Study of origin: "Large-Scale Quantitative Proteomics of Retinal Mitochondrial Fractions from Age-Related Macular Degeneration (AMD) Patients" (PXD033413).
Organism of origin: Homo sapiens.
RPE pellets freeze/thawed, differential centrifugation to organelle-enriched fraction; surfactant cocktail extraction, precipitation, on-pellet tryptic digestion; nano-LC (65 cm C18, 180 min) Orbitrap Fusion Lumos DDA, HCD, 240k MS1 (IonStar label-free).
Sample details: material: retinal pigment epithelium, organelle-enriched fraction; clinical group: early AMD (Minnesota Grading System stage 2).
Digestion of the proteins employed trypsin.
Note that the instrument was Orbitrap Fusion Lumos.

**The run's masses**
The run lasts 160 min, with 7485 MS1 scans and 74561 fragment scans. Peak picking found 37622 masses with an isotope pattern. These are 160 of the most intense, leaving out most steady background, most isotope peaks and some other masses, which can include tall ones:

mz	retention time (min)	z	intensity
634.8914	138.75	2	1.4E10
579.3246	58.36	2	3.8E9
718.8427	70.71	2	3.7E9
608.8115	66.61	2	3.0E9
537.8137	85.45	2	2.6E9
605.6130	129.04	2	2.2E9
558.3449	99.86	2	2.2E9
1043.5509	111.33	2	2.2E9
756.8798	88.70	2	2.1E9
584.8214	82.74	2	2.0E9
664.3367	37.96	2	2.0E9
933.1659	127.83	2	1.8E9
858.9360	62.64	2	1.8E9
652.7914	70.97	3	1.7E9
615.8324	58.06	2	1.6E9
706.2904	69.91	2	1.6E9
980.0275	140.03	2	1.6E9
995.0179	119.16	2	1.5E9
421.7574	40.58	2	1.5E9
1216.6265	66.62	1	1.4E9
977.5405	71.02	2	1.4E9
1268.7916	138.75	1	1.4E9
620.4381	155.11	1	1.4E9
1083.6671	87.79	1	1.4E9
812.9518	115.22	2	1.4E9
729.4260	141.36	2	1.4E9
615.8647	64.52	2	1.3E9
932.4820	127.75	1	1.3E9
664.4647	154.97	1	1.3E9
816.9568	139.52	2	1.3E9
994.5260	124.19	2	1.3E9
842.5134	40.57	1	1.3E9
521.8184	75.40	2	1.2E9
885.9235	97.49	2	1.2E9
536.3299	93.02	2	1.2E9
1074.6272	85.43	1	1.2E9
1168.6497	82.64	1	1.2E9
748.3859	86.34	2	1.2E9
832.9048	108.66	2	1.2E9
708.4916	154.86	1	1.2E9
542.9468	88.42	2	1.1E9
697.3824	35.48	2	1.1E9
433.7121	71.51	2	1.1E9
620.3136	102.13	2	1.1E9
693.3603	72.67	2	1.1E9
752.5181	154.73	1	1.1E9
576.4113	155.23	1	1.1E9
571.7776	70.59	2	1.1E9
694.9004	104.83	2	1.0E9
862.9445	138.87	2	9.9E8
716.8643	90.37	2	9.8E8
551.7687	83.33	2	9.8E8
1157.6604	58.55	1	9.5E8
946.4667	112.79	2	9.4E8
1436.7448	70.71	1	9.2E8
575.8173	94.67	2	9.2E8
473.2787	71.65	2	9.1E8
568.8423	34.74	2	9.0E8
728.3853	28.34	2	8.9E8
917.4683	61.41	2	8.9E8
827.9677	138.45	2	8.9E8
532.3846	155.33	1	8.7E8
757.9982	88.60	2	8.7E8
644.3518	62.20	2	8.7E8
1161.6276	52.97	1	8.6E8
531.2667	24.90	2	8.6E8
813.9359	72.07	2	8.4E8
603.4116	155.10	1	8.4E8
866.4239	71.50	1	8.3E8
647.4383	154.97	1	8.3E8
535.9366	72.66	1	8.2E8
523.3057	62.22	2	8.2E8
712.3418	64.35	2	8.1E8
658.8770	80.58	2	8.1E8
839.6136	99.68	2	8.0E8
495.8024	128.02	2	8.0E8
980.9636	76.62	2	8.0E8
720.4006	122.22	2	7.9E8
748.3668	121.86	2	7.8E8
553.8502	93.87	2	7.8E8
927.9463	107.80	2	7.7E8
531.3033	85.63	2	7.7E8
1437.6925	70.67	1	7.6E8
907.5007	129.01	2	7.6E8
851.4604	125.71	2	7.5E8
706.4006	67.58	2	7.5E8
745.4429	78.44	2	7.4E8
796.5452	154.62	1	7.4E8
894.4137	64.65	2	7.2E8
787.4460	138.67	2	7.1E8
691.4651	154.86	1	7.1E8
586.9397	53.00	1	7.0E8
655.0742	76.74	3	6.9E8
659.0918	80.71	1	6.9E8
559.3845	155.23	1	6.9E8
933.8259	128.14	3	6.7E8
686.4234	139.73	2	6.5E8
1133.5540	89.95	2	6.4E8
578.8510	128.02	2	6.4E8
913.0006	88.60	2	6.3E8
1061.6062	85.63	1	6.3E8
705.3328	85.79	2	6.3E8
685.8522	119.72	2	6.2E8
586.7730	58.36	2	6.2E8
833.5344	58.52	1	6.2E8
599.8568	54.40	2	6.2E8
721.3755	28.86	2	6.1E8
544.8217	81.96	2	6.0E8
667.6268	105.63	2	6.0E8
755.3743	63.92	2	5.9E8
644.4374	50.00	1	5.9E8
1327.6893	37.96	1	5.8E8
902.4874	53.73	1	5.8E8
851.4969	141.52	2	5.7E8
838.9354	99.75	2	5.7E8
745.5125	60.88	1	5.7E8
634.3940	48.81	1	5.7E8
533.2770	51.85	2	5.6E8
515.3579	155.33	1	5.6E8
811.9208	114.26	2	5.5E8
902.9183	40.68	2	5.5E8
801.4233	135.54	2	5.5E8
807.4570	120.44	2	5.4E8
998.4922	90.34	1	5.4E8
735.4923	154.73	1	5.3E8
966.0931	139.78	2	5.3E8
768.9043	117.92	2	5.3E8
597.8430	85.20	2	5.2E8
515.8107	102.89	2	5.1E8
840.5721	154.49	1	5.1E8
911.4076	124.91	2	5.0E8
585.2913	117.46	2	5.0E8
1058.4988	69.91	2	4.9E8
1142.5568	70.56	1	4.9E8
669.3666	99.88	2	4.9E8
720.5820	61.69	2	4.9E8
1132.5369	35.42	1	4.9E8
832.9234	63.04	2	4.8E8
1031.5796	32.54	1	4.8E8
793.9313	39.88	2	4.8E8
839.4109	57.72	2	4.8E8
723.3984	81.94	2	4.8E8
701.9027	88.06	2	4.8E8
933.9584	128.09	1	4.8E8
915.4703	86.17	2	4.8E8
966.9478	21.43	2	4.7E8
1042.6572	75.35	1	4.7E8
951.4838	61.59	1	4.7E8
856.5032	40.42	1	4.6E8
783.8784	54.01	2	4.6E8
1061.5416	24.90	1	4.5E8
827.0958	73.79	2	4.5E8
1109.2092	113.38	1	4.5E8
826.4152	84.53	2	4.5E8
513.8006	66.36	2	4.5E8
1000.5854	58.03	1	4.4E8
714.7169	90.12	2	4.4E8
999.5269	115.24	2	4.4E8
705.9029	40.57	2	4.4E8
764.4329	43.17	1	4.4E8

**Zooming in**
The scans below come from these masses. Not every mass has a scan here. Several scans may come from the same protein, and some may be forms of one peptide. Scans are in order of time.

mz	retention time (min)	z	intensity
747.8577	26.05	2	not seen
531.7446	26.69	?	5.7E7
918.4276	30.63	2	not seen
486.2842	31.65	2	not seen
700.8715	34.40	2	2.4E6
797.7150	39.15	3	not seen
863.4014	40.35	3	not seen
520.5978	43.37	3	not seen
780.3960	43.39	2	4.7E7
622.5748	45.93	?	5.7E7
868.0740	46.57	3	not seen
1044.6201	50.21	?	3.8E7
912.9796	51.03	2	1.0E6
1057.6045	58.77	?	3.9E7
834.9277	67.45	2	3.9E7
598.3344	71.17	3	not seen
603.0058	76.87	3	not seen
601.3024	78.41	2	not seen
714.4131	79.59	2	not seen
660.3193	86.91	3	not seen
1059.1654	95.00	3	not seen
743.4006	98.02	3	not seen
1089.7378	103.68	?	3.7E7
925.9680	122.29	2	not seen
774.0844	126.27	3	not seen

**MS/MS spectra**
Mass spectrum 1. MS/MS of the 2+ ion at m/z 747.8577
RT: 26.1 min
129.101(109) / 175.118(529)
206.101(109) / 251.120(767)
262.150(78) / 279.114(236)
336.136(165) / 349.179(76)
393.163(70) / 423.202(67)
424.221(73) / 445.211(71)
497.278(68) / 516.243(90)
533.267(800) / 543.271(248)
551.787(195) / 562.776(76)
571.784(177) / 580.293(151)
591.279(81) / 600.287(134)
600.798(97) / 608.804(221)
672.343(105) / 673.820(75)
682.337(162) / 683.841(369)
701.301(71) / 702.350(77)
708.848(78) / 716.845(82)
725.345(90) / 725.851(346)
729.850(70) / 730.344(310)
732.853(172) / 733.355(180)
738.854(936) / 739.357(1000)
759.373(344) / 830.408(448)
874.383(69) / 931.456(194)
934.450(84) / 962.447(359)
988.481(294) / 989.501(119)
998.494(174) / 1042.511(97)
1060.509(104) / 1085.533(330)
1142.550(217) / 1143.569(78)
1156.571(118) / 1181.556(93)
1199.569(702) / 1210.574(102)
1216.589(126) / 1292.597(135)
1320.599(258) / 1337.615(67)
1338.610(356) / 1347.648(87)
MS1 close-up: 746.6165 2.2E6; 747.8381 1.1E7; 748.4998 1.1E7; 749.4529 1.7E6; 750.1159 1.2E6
Best hit: MFGGPGTASRPSSSR (0.99)
Annotated peaks:
y1 175.118
a2 251.120
y2 262.150
b2 279.114
b3 336.136
y3 349.179
b4 393.163
y8++ 424.221
y5-NH3 516.243
y5 533.267
y11-NH3++ 543.271
y11++ 551.787
y12-NH3++ 571.784
y12++ 580.293
y13-NH3++ 600.287
y13++ 608.804
y6-NH3 672.343
y14-NH3++ 673.820
y14++ 682.337
b8-H2O 701.301
parent-H2O++ 738.854
parent-H2O++ M+1 739.357
y7-NH3 759.373
y8-NH3 830.408
y9-NH3 931.456
a10 934.450
b10 962.447
y10-NH3 988.481
y11-NH3 1085.533
y12-NH3 1142.550
y13-NH3 1199.569
y13 1216.589
a14 1292.597
b14 1320.599

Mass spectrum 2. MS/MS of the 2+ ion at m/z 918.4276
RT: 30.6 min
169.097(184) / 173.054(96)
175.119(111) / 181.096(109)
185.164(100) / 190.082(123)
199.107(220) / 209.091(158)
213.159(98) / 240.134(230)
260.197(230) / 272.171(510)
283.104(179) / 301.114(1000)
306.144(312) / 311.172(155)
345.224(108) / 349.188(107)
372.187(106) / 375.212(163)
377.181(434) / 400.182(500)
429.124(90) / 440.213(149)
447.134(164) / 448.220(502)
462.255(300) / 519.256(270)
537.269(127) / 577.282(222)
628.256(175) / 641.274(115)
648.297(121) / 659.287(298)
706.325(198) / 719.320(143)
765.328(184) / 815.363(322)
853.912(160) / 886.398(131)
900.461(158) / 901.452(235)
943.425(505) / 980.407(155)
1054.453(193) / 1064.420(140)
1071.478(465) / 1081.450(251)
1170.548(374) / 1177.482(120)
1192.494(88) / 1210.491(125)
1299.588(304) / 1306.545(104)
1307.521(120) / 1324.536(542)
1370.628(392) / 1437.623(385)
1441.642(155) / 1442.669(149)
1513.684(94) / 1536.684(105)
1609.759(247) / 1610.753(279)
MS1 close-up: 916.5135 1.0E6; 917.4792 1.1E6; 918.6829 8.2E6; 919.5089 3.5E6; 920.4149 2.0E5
Best hit: EPPAAAEVQGAGNENEPR (0.99)
Annotated peaks:
int PA 169.097
y1 175.119
a2 199.107
b2-H2O 209.091
int PAA 240.134
y2 272.171
int GNE-H2O 283.104
int GNE 301.114
b3-H2O 306.144
int PAAA 311.172
b4-H2O 377.181
int PAAAE 440.213
b5-H2O 448.220
b6-H2O 519.256
b6 537.269
b7-H2O 648.297
y7 815.363
y17++ 853.912
y8 886.398
y9 943.425
y10-NH3 1054.453
y10 1071.478
y11 1170.548
y12 1299.588
y13 1370.628
y14 1441.642
y16 1609.759
y16 M+1 1610.753

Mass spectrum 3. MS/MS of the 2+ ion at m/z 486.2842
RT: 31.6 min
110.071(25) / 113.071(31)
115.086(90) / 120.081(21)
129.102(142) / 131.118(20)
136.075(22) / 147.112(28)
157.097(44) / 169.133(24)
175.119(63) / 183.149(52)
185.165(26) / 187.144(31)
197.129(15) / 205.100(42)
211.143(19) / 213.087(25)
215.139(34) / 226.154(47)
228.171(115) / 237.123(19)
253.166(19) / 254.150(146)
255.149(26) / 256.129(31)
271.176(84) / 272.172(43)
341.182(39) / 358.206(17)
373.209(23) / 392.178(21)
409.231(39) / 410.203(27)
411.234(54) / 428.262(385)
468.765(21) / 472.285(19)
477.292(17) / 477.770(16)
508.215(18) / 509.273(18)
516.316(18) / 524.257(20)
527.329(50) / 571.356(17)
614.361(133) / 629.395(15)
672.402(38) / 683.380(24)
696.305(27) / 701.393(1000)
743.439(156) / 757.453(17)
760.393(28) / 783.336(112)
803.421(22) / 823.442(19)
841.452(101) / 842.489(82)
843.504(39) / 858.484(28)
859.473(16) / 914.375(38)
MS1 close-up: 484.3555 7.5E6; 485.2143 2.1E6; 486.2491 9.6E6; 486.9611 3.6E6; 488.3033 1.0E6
Best hit: LDARIQQK (0.90)
Annotated peaks:
y1-H2O 129.102
y1 147.112
parent-NH3++ 477.770
y4 516.316
y5 672.402
y6 743.439
y7-NH3 841.452
y7 858.484
Apparently also in the isolation window: ETVITMSGDDHPR (3+), giving y1 175.119, y2 272.172, y3 409.231, y4 524.257, y6 696.305, y7 783.336, y8 914.375

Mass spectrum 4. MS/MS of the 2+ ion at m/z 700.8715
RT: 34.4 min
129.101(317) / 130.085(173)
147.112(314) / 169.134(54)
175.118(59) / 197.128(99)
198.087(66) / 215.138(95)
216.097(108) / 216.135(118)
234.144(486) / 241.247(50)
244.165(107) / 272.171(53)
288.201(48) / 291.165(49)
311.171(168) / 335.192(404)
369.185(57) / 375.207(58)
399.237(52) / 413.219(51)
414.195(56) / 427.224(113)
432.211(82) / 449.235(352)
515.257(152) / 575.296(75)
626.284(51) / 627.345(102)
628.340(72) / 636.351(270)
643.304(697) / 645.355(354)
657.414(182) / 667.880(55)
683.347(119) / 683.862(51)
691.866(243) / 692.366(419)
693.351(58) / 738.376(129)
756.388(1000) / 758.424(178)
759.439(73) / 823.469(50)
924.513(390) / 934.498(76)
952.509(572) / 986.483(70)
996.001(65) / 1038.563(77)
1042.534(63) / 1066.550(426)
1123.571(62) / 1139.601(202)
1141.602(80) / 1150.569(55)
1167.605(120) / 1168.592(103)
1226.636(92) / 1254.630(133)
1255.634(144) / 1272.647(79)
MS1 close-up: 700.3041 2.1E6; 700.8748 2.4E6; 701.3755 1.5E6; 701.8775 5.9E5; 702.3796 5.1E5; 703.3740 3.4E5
Best hit: EIREDLPVNTSK (0.99)
Annotated peaks:
y1-H2O 129.101
y1-NH3 130.085
y1 147.112
int PV-CO 169.134
int PV 197.128
int NT-H2O 198.087
a2 215.138
int NT 216.097
y2-H2O 216.135
y2 234.144
int PVN 311.171
y3 335.192
b3 399.237
b7++ 427.224
y4-NH3 432.211
y4 449.235
b10-H2O++ 575.296
y6-H2O 627.345
y11++ 636.351
b5 643.304
y6 645.355
parent-H2O++ 691.866
b6-H2O 738.376
b6 756.388
a8 924.513
b8-H2O 934.498
b8 952.509
a9 1038.563
b9 1066.550
a10 1139.601
b10-NH3 1150.569
b10 1167.605
a11 1226.636
b11 1254.630
b11 M+1 1255.634

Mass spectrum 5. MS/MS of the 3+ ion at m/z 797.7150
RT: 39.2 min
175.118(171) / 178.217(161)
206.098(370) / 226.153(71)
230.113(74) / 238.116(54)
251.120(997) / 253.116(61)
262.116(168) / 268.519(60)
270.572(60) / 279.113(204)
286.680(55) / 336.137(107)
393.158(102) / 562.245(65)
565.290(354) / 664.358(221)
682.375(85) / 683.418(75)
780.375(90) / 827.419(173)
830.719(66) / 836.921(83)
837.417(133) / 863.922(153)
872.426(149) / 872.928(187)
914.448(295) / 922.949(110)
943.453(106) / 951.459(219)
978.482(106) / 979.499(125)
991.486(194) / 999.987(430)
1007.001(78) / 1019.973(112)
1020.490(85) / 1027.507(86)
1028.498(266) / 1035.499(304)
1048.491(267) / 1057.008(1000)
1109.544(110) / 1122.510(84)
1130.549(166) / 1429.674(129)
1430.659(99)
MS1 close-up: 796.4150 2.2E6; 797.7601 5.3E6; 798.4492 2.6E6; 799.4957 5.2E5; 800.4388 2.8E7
Against scan 1, this peptide measures about 896.42 Da heavier. The peaks in common include that scan's b2, b3, b4 and y1. Shifted by that mass, divided by the ion's charge: scan 1's y5 to 1429.674 (y13 here), y8++ to 872.426 (y16++ here), y11++ to 999.987 (y19++ here), y12++ to 1028.498 (y20++ here), y13++ to 1057.008 (y21++ here).
Best hit: MFGGPGTASRPSSSR[+0.9840]SYVTTSTR (0.85); anything else (0.15)
Annotated peaks:
y1 175.118
int GTA 230.113
a2 251.120
int FGG 262.116
b2 279.113
b3 336.137
b4 393.158
y5 565.290
y6 664.358
y7 827.419
y16-NH3++ 863.922
y16++ 872.426
y16++ M+1 872.928
y8 914.448
y17++ 922.949
y18++ 951.459
y19-NH3++ 991.486
y19++ 999.987
y20-NH3++ 1019.973
y20++ 1028.498
y21-NH3++ 1048.491
y21++ 1057.008
y22++ 1130.549
y13 1429.674

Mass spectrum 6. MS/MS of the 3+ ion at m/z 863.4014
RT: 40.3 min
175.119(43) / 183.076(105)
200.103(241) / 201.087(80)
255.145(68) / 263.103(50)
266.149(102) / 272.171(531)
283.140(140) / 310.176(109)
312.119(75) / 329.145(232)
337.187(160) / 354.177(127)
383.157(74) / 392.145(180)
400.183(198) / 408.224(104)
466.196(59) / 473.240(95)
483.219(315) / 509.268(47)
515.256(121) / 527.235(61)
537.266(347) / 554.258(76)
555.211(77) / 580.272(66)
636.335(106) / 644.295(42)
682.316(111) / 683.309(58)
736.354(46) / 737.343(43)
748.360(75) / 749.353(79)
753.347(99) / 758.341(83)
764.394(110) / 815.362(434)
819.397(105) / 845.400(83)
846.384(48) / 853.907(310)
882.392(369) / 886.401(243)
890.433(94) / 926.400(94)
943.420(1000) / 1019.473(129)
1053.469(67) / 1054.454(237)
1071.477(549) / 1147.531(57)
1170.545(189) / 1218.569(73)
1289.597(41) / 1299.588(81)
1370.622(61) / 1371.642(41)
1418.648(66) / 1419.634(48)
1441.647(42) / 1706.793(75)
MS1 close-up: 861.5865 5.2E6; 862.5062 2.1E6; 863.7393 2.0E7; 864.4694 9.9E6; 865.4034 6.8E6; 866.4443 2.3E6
Compared with scan 2, this peptide measures about 752.34 Da heavier. Shared peaks include that scan's y8, y9, y10, y11, y12, y13, y14 and y17++. Moved by the same mass: that scan's b6 to 1289.597 (b14 here).
Best hit: AQEAPGQAEPPAAAEVQGAGNENEPR (0.99)
Annotated peaks:
y1 175.119
b2-NH3 183.076
b2 200.103
int EA 201.087
y2-NH3 255.145
int PPA 266.149
y2 272.171
int PGQ 283.140
b3-NH3 312.119
b3 329.145
int PPAA 337.187
int APGQ 354.177
b4-NH3 383.157
b4 400.183
int PPAAA 408.224
int PGQAE 483.219
y4 515.256
y10-H2O++ 527.235
int PPAAAE 537.266
b6 554.258
int PGQAEP 580.272
y5 644.295
b7 682.316
b8 753.347
y6 758.341
y7 815.362
y17-NH3++ 845.400
y17++ 853.907
b9 882.392
y8 886.401
y9-NH3 926.400
y9 943.420
y10-H2O 1053.469
y10-NH3 1054.454
y10 1071.477
b12 1147.531
y11 1170.545
b13 1218.569
b14 1289.597
y12 1299.588
y13 1370.622
b15 1418.648
y14 1441.647
y17 1706.793

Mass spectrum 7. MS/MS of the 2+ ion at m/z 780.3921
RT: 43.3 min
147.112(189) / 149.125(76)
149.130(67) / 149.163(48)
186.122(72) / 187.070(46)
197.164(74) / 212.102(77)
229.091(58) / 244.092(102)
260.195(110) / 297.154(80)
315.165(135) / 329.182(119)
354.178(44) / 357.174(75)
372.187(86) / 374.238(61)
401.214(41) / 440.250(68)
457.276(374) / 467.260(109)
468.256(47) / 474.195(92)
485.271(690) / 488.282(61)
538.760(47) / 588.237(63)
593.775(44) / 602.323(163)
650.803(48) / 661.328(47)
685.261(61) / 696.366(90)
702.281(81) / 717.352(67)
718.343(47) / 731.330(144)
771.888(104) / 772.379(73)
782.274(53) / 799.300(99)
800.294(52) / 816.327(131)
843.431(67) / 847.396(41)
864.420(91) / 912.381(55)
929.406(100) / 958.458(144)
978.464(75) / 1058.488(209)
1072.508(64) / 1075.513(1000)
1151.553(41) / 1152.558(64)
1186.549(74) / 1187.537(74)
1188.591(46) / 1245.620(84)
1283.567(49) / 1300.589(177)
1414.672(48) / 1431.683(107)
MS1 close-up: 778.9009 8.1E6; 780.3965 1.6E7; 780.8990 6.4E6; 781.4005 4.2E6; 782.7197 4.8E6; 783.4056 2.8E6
Best hit: KGEGLPNFDNNNIK (0.99)
Annotated peaks:
y1 147.112
b2 186.122
int GE 187.070
int PN 212.102
int NN 229.091
int GEG 244.092
y2 260.195
b3-H2O 297.154
b3 315.165
b4-H2O 354.178
int GEGL 357.174
b4 372.187
y3 374.238
a5 457.276
b5-H2O 467.260
int PNFD 474.195
b5 485.271
y4 488.282
int PNFDN 588.237
b11++ 593.775
y5 602.323
b12++ 650.803
b7 696.366
int PNFDNN 702.281
y6 717.352
parent-NH3++ 771.888
b8 843.431
y7-NH3 847.396
y7 864.420
b9 958.458
y8 978.464
y9-NH3 1058.488
b10 1072.508
y9 1075.513
b11 1186.549
y10 1188.591
y11 1245.620
b12-NH3 1283.567
b12 1300.589
y13-NH3 1414.672
y13 1431.683

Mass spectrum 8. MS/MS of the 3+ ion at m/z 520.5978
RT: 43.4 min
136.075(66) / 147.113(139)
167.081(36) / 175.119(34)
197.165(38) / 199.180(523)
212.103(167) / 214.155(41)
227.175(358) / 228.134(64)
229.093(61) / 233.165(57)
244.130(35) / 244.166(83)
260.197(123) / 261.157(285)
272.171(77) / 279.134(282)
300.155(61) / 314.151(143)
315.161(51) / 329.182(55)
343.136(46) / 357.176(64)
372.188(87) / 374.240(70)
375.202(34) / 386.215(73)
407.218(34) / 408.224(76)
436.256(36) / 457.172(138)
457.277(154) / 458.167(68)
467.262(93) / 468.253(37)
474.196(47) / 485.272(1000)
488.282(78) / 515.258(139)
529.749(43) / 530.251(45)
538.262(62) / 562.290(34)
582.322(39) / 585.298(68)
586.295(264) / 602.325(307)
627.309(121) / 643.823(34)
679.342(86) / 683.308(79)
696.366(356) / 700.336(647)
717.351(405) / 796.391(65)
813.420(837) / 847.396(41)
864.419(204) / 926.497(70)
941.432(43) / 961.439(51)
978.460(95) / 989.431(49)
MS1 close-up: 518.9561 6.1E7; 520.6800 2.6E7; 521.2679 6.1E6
Same neutral mass as scan 7, in a different charge state and at about the same time. The peaks in common include that scan's y1, y2, y3, y4, y5, y6, y7 and y8.
Best hit: KGEGLPNFDNNNIK (0.99)
Annotated peaks:
y1 147.113
int PN 212.103
int NI 228.134
int NN 229.093
y2 260.197
int EGL 300.155
int NNN 343.136
int GEGL 357.176
b4 372.188
y3 374.240
a5 457.277
b5-H2O 467.262
int PNFD 474.196
b5 485.272
y4 488.282
y9-NH3++ 529.749
y9-NH3++ M+1 530.251
y9++ 538.262
b6 582.322
y5-NH3 585.298
y10-NH3++ 586.295
y5 602.325
b7-NH3 679.342
b7 696.366
y6 717.351
y7-NH3 847.396
y7 864.419
b9-NH3 941.432
y8-NH3 961.439
y8 978.460

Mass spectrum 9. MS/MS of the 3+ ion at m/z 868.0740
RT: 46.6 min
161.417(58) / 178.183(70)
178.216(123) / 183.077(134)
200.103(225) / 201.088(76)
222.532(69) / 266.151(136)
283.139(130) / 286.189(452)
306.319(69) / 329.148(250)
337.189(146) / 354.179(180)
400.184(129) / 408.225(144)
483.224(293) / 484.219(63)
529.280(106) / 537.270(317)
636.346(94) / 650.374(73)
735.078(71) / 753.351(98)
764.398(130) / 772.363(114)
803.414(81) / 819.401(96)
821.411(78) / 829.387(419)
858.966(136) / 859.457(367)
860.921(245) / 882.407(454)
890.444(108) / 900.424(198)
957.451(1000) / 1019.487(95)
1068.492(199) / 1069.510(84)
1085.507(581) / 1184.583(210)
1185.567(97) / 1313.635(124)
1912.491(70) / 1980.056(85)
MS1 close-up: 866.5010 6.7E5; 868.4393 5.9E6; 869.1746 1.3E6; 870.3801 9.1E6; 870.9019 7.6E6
Relative to scan 6, this peptide measures about 14.02 Da heavier. Shared peaks include scan 6's b2, b3, b4, b8 and b9. Shifted by that mass: scan 6's y2 to 286.189, y4 to 529.280, y6 to 772.363, y7 to 829.387, y8 to 900.424.
Best hit: AQEAPGQAEPPAAAEVQGAGNENEPR[+14.0157] (0.85); anything else (0.15)
Annotated peaks:
b2-NH3 183.077
b2 200.103
int EA 201.088
int PPA 266.151
y2 286.189
b3 329.148
int PPAA 337.189
int APGQ 354.179
b4 400.184
int PPAAA 408.225
int PGQAE 483.224
y4 529.280
int PPAAAE 537.270
b8 753.351
y6 772.363
y7 829.387
y17++ 860.921
b9 882.407
y8 900.424
y9 957.451
y10-NH3 1068.492
y10 1085.507
y11 1184.583
y12 1313.635

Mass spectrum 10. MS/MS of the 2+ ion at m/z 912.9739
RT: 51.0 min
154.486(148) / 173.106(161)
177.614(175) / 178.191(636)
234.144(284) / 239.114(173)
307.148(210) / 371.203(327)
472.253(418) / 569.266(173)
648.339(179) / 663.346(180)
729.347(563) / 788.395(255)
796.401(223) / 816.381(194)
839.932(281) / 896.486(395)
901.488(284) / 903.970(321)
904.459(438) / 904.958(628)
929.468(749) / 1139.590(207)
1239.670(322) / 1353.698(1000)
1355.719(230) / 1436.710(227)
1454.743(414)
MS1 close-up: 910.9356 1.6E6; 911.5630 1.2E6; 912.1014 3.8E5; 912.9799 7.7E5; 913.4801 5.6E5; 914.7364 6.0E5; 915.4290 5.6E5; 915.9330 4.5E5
Best hit: RETNLDSLPLVDTHSK (0.99)
Annotated peaks:
y2 234.144
int TH 239.114
y3 371.203
y4 472.253
y5-H2O 569.266
int PLVDTH 663.346
b6 729.347
b14++ 796.401
b7 816.381
b15++ 839.932
y8 896.486
parent-H2O++ 903.970
parent-NH3++ 904.459
parent-NH3++ M+1 904.958
b8 929.468
b10 1139.590
b12 1353.698
b13-H2O 1436.710
b13 1454.743

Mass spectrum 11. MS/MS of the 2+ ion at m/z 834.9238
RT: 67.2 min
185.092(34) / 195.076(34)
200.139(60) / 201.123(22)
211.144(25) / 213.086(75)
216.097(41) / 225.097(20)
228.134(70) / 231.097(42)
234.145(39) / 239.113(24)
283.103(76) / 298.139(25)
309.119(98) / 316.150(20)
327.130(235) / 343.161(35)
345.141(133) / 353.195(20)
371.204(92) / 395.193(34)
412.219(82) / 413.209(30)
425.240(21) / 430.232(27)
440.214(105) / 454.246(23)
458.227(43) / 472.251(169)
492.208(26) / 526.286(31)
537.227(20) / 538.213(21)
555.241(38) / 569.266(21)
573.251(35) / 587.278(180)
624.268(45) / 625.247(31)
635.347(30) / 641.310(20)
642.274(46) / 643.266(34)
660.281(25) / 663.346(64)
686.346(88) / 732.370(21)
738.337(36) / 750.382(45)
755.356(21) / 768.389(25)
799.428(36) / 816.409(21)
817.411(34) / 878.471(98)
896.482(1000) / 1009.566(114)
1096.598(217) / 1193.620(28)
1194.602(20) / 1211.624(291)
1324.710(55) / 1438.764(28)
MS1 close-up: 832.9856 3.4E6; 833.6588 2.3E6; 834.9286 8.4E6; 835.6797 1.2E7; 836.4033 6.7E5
Relative to scan 10, the neutral mass is about 156.10 Da lighter. The peaks in common include scan 10's y2, y3, y4 and y8. Moved by the same mass: that scan's b6 to 573.251 (b5 here), b7 to 660.281 (b6 here).
Best hit: ETNLDSLPLVDTHSK (0.99)
Annotated peaks:
int NL-CO 200.139
int SL 201.123
int LP 211.144
b2-H2O 213.086
int TN 216.097
int HS 225.097
int NL 228.134
b2 231.097
y2 234.145
int TH 239.113
int LDS-H2O 298.139
int LDS 316.150
b3-H2O 327.130
int NLD 343.161
b3 345.141
y3-H2O 353.195
y3 371.204
int PLVD 425.240
a4 430.232
b4-H2O 440.214
b4 458.227
y4 472.251
int PLVDT 526.286
b5-H2O 555.241
y5-H2O 569.266
b5 573.251
y5 587.278
b6-H2O 642.274
b6 660.281
int PLVDTH 663.346
y6 686.346
b7-H2O 755.356
y7 799.428
y8-H2O 878.471
y8 896.482
y9 1009.566
y10 1096.598
y11-H2O 1193.620
y11-NH3 1194.602
y11 1211.624
y12 1324.710
y13 1438.764

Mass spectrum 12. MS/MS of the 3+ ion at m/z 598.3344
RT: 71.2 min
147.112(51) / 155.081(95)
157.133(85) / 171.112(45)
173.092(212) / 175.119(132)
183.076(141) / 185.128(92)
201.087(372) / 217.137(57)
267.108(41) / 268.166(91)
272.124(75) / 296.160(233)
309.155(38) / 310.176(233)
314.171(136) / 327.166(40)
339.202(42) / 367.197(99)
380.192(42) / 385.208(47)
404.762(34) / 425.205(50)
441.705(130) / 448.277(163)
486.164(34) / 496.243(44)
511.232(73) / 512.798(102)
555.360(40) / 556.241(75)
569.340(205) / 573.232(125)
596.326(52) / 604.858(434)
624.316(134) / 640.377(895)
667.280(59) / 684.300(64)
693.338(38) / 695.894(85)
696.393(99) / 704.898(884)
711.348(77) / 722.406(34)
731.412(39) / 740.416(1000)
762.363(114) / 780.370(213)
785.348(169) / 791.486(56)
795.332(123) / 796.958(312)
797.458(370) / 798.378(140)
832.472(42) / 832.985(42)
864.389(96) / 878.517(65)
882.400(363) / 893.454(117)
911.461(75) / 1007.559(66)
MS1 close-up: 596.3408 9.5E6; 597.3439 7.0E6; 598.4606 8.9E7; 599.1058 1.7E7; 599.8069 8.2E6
Best hit: EALAEAALESPRPALVR (0.99)
Annotated peaks:
int AL-CO 157.133
a2 173.092
y1 175.119
b2-H2O 183.076
int AL 185.128
b2 201.087
int AEA 272.124
b3-H2O 296.160
b3 314.171
b4-H2O 367.197
b4 385.208
y7++ 404.762
y8++ 448.277
b5-H2O 496.243
y9++ 512.798
y5 555.360
y10++ 569.340
y11++ 604.858
y12++ 640.377
y13-H2O++ 695.894
y13-H2O++ M+1 696.393
y13++ 704.898
y14-H2O++ 731.412
y14++ 740.416
y7-NH3 791.486
y15++ 796.958
y15++ M+1 797.458
y16++ 832.472
y8-NH3 878.517
y9-NH3 1007.559

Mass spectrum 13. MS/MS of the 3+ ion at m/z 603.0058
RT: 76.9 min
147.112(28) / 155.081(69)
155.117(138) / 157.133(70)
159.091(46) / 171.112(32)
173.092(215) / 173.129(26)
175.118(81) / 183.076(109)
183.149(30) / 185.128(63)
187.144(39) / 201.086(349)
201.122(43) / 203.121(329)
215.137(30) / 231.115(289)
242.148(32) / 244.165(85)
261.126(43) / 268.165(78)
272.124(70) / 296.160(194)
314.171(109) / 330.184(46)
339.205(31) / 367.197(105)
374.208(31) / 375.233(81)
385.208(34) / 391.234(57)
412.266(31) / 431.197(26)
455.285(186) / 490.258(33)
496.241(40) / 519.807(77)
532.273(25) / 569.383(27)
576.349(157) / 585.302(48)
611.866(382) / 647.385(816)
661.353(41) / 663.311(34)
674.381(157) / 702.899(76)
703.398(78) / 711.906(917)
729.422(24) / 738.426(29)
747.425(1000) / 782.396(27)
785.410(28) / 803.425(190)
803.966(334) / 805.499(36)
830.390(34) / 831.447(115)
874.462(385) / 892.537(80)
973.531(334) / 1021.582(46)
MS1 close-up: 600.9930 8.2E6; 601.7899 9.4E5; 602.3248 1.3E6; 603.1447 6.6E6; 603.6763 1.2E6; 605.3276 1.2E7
Relative to scan 12, the neutral mass is about 14.01 Da heavier. The peaks in common include that scan's b2, b3, b4 and y1. Moved by the same mass, divided by the ion's charge: that scan's y8++ to 455.285, y9++ to 519.807, y10++ to 576.349, y11++ to 611.866, y12++ to 647.385.
Best hit: EALAEAALESPR[+14.0157]PALVR (0.60); anything else (0.40)
Annotated peaks:
int AL-CO 157.133
a2 173.092
y1 175.118
b2-H2O 183.076
int AL 185.128
b2 201.086
int AEA 272.124
b3-H2O 296.160
b3 314.171
b4-H2O 367.197
b4 385.208
y8++ 455.285
b5-H2O 496.241
y9++ 519.807
y10++ 576.349
y11++ 611.866
y12++ 647.385
y13-H2O++ 702.899
y13-NH3++ 703.398
y13++ 711.906
y14-H2O++ 738.426
y14++ 747.425
y15++ 803.966
y7-NH3 805.499
y8-NH3 892.537
y9-NH3 1021.582

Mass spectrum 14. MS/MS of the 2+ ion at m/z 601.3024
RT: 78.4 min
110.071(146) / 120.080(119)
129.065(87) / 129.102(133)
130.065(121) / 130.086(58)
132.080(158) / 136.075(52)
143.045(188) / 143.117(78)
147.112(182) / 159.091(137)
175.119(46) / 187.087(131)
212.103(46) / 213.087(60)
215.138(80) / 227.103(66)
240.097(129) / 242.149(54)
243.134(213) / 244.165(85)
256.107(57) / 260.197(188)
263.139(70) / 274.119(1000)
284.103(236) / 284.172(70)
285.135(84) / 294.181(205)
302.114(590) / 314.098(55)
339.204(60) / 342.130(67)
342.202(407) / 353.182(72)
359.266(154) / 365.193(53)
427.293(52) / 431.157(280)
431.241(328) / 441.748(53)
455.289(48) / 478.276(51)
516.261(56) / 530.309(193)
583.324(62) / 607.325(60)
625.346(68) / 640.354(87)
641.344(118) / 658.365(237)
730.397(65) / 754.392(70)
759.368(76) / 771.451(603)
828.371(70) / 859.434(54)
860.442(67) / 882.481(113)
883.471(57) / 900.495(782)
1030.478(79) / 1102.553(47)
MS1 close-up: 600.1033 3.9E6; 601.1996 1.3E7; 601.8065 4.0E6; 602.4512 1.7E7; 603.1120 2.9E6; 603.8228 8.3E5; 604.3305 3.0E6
Best hit: DWELQVHFK (0.99)
Annotated peaks:
imm. H 110.071
imm. F 120.080
y1-H2O 129.102
y1-NH3 130.086
y1 147.112
imm. W 159.091
int EL-CO 215.138
int LQ 242.149
int EL 243.134
a2 274.119
b2-H2O 284.103
int HF 285.135
y2 294.181
b2 302.114
int QVH 365.193
b3 431.157
y3 431.241
y7-H2O++ 441.748
int LQVH 478.276
y4 530.309
y5-NH3 641.344
y5 658.365
y6 771.451
y7-H2O 882.481
y7-NH3 883.471
y7 900.495

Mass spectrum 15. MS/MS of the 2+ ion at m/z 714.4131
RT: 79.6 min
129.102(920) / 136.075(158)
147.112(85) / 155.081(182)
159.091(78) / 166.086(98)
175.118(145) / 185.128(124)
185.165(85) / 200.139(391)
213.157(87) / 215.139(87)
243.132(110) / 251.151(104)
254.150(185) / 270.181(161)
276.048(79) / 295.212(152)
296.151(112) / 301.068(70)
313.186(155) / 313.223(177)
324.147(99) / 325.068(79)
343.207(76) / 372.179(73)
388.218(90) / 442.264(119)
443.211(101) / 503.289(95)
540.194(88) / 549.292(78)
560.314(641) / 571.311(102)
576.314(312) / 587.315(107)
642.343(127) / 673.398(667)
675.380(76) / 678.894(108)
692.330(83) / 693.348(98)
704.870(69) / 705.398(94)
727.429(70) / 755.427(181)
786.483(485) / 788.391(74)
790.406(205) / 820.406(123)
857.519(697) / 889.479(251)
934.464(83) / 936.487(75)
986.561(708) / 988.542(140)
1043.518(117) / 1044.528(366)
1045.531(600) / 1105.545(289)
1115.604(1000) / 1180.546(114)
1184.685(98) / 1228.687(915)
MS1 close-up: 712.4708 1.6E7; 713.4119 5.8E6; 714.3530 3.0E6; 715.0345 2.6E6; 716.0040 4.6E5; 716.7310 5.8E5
Best hit: AKLEEAILGSIGAR (0.99)
Annotated peaks:
y1 175.118
int AI 185.128
b2 200.139
int LE-CO 215.139
int LE 243.132
b3-H2O 295.212
b3 313.223
int LEE 372.179
b4 442.264
int LEEA 443.211
y5 503.289
y6 560.314
b5 571.311
b6 642.343
y7 673.398
y13++ 678.894
a7 727.429
b7 755.427
y8 786.483
y9 857.519
y10 986.561
y11 1115.604
y12 1228.687

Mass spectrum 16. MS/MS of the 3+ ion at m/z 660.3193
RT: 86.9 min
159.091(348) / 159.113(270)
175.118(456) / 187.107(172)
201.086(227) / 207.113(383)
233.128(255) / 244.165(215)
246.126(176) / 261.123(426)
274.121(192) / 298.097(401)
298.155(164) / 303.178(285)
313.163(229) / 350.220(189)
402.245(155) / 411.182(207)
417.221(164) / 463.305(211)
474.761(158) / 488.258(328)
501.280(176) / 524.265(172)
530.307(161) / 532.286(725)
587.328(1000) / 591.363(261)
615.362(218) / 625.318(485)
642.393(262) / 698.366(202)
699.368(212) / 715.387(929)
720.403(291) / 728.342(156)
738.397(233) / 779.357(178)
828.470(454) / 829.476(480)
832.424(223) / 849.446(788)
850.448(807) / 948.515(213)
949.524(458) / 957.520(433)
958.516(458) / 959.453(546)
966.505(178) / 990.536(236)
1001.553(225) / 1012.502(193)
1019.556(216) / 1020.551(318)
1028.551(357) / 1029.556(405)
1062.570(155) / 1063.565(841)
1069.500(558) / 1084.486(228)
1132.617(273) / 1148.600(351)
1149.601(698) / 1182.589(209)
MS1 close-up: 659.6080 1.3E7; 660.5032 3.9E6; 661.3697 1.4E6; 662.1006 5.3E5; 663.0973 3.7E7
Best hit: HC[+57.0215]ILSWLGNC[+57.0215]LHANAGR (0.99)
Annotated peaks:
imm. W 159.091
y1 175.118
b2 298.097
y3 303.178
y6++ 313.163
b3 411.182
y4 417.221
y5 488.258
b4 524.265
y6 625.318
y7 738.397
y15-H2O++ 832.424
y10 1069.500
y11 1182.589
Apparently also in the isolation window: HVLLQEEVAELQGQVQR (3+), giving b3 350.220, y3 402.245, b4 463.305, y4 530.307, y5 587.328, b5 591.363, y6 715.387, b6 720.403, y7 828.470, b7 849.446, b8 948.515, b9 1019.556, y9 1028.551, b10 1148.600

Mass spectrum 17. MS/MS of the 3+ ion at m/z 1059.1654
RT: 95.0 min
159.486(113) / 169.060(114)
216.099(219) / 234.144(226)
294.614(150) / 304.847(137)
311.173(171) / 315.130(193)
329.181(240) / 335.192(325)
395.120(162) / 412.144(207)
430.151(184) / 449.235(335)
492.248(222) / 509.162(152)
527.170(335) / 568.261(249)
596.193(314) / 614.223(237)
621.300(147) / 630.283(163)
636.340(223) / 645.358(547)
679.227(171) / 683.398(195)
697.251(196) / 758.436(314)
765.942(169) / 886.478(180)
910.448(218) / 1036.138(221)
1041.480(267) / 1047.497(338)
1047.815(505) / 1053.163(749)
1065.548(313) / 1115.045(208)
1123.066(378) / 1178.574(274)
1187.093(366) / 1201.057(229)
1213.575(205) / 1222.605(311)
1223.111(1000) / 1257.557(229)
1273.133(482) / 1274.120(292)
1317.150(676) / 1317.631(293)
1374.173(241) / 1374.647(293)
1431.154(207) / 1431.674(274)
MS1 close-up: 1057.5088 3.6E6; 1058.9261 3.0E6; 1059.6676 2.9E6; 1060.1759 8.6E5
Against scan 4, this peptide measures about 1774.75 Da heavier. The peaks in common include scan 4's y2, y3, y4, y6 and y11++.
Best hit: QGEDNSTAQDTEELEKEIREDLPVNTSK (0.90)
Annotated peaks:
b2-NH3 169.060
int NT 216.099
y2 234.144
int PVN 311.173
b3 315.130
y3 335.192
b4-H2O 412.144
b4 430.151
y4 449.235
b5-NH3 527.170
y11++ 636.340
y6 645.358
y7 758.436
parent-H2O+++ 1053.163
y18++ 1065.548
y19++ 1123.066
y20-NH3++ 1178.574
y20++ 1187.093
y21++ 1222.605
b22-NH3++ 1257.557
y22++ 1273.133

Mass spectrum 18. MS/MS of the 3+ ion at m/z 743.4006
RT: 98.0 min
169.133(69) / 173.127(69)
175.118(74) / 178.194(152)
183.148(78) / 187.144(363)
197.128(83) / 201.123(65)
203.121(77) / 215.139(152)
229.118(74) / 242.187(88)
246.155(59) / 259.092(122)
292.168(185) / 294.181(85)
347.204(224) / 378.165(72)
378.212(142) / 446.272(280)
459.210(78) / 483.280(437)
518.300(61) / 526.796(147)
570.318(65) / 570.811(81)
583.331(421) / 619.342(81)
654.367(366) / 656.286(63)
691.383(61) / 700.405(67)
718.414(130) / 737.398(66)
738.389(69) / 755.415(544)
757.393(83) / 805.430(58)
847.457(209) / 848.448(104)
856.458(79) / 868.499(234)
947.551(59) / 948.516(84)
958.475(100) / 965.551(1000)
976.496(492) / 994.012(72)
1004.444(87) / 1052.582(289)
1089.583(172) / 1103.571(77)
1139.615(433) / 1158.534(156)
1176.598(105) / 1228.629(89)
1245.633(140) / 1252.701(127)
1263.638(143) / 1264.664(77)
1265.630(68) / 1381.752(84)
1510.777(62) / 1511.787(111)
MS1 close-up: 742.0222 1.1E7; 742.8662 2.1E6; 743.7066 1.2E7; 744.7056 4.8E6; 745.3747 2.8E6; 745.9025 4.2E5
Best hit: VFLGLGMC[+57.0215]ISYAALLTKTNR (0.40); anything else (0.60)
Annotated peaks:
y1 175.118
y4 518.300
y5 619.342
parent-H2O+++ 737.398
y13 1510.777
y13 M+1 1511.787

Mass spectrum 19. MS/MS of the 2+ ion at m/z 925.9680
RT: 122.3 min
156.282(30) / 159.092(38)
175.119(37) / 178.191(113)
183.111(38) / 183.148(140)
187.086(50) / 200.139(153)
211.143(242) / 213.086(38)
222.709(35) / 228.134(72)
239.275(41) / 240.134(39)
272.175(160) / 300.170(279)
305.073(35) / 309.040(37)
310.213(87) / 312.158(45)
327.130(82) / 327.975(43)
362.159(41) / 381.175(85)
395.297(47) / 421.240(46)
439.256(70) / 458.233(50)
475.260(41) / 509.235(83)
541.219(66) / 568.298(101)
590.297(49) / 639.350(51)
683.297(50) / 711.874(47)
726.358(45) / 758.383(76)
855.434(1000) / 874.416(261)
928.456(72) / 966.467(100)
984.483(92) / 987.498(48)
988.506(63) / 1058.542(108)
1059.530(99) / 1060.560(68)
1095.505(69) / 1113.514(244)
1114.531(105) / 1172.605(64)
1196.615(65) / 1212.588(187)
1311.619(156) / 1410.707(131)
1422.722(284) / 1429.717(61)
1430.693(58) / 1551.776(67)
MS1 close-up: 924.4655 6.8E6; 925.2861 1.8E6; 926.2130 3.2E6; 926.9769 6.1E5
Best hit: no confident match

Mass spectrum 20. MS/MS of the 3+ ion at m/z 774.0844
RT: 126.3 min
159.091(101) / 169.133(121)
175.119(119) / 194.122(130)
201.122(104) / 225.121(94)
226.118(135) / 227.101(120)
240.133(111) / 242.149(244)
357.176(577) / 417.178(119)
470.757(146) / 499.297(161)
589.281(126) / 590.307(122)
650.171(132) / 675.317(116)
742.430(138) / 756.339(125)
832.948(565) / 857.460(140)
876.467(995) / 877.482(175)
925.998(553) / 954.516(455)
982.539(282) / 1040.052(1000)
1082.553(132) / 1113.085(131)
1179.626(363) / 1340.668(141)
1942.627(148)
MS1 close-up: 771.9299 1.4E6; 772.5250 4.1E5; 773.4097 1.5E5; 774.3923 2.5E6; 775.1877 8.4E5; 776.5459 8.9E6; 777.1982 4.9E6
Best hit: LQDLVSPVYSYLWTRPAVGR (0.90)
Annotated peaks:
imm. W 159.091
y1 175.119
b2-NH3 225.121
b2 242.149
b3 357.176
y5 499.297
y14++ 832.948
y15++ 876.467
y16++ 925.998
y17++ 982.539
y18++ 1040.052

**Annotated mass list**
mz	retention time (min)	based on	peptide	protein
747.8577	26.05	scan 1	MFGGPGTASRPSSSR	VIM
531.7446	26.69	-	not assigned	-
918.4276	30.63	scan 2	EPPAAAEVQGAGNENEPR	NHERF1
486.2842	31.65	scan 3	LDARIQQK	EI24
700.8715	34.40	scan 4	EIREDLPVNTSK	MTDH
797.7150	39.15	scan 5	MFGGPGTASRPSSSR[+0.9840]SYVTTSTR	VIM
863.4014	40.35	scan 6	AQEAPGQAEPPAAAEVQGAGNENEPR	NHERF1
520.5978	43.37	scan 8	KGEGLPNFDNNNIK	DNAJB11
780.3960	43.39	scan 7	KGEGLPNFDNNNIK	DNAJB11
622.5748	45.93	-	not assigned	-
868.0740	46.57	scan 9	AQEAPGQAEPPAAAEVQGAGNENEPR[+14.0157]	NHERF1
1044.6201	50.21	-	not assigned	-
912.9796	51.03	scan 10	RETNLDSLPLVDTHSK	VIM
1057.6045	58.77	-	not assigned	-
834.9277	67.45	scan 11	ETNLDSLPLVDTHSK	VIM
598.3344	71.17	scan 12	EALAEAALESPRPALVR	NHERF1
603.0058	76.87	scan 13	EALAEAALESPR[+14.0157]PALVR (uncertain)	NHERF1, if the peptide is right
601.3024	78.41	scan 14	DWELQVHFK	LMAN2L
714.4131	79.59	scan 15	AKLEEAILGSIGAR	DOCK7
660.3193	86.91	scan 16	HC[+57.0215]ILSWLGNC[+57.0215]LHANAGR	UBE4A
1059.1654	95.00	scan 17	QGEDNSTAQDTEELEKEIREDLPVNTSK	MTDH
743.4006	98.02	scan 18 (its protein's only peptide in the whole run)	VFLGLGMC[+57.0215]ISYAALLTKTNR (only a guess)	GRM7, if the peptide is right (rests on one peptide)
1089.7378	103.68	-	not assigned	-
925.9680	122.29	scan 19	not assigned	-
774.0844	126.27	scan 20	LQDLVSPVYSYLWTRPAVGR	EARS2

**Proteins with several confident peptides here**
- Scans 1, 5, 10 and 11: 4 peptides of Vimentin (VIM, P08670). These scans cover residues 14-36 and 424-439 of its 466 residues.
- Scans 2, 6, 9 and 12: 3 peptides of Na(+)/H(+) exchange regulatory cofactor NHE-RF1 (NHERF1, O14745). These scans cover residues 113-138 and 271-287 of its 358 residues. Scan 13 may belong here too.
- Scans 4 and 17: 2 peptides of Protein LYRIC (MTDH, Q86UE4). These scans cover residues 452-479 of its 582 residues.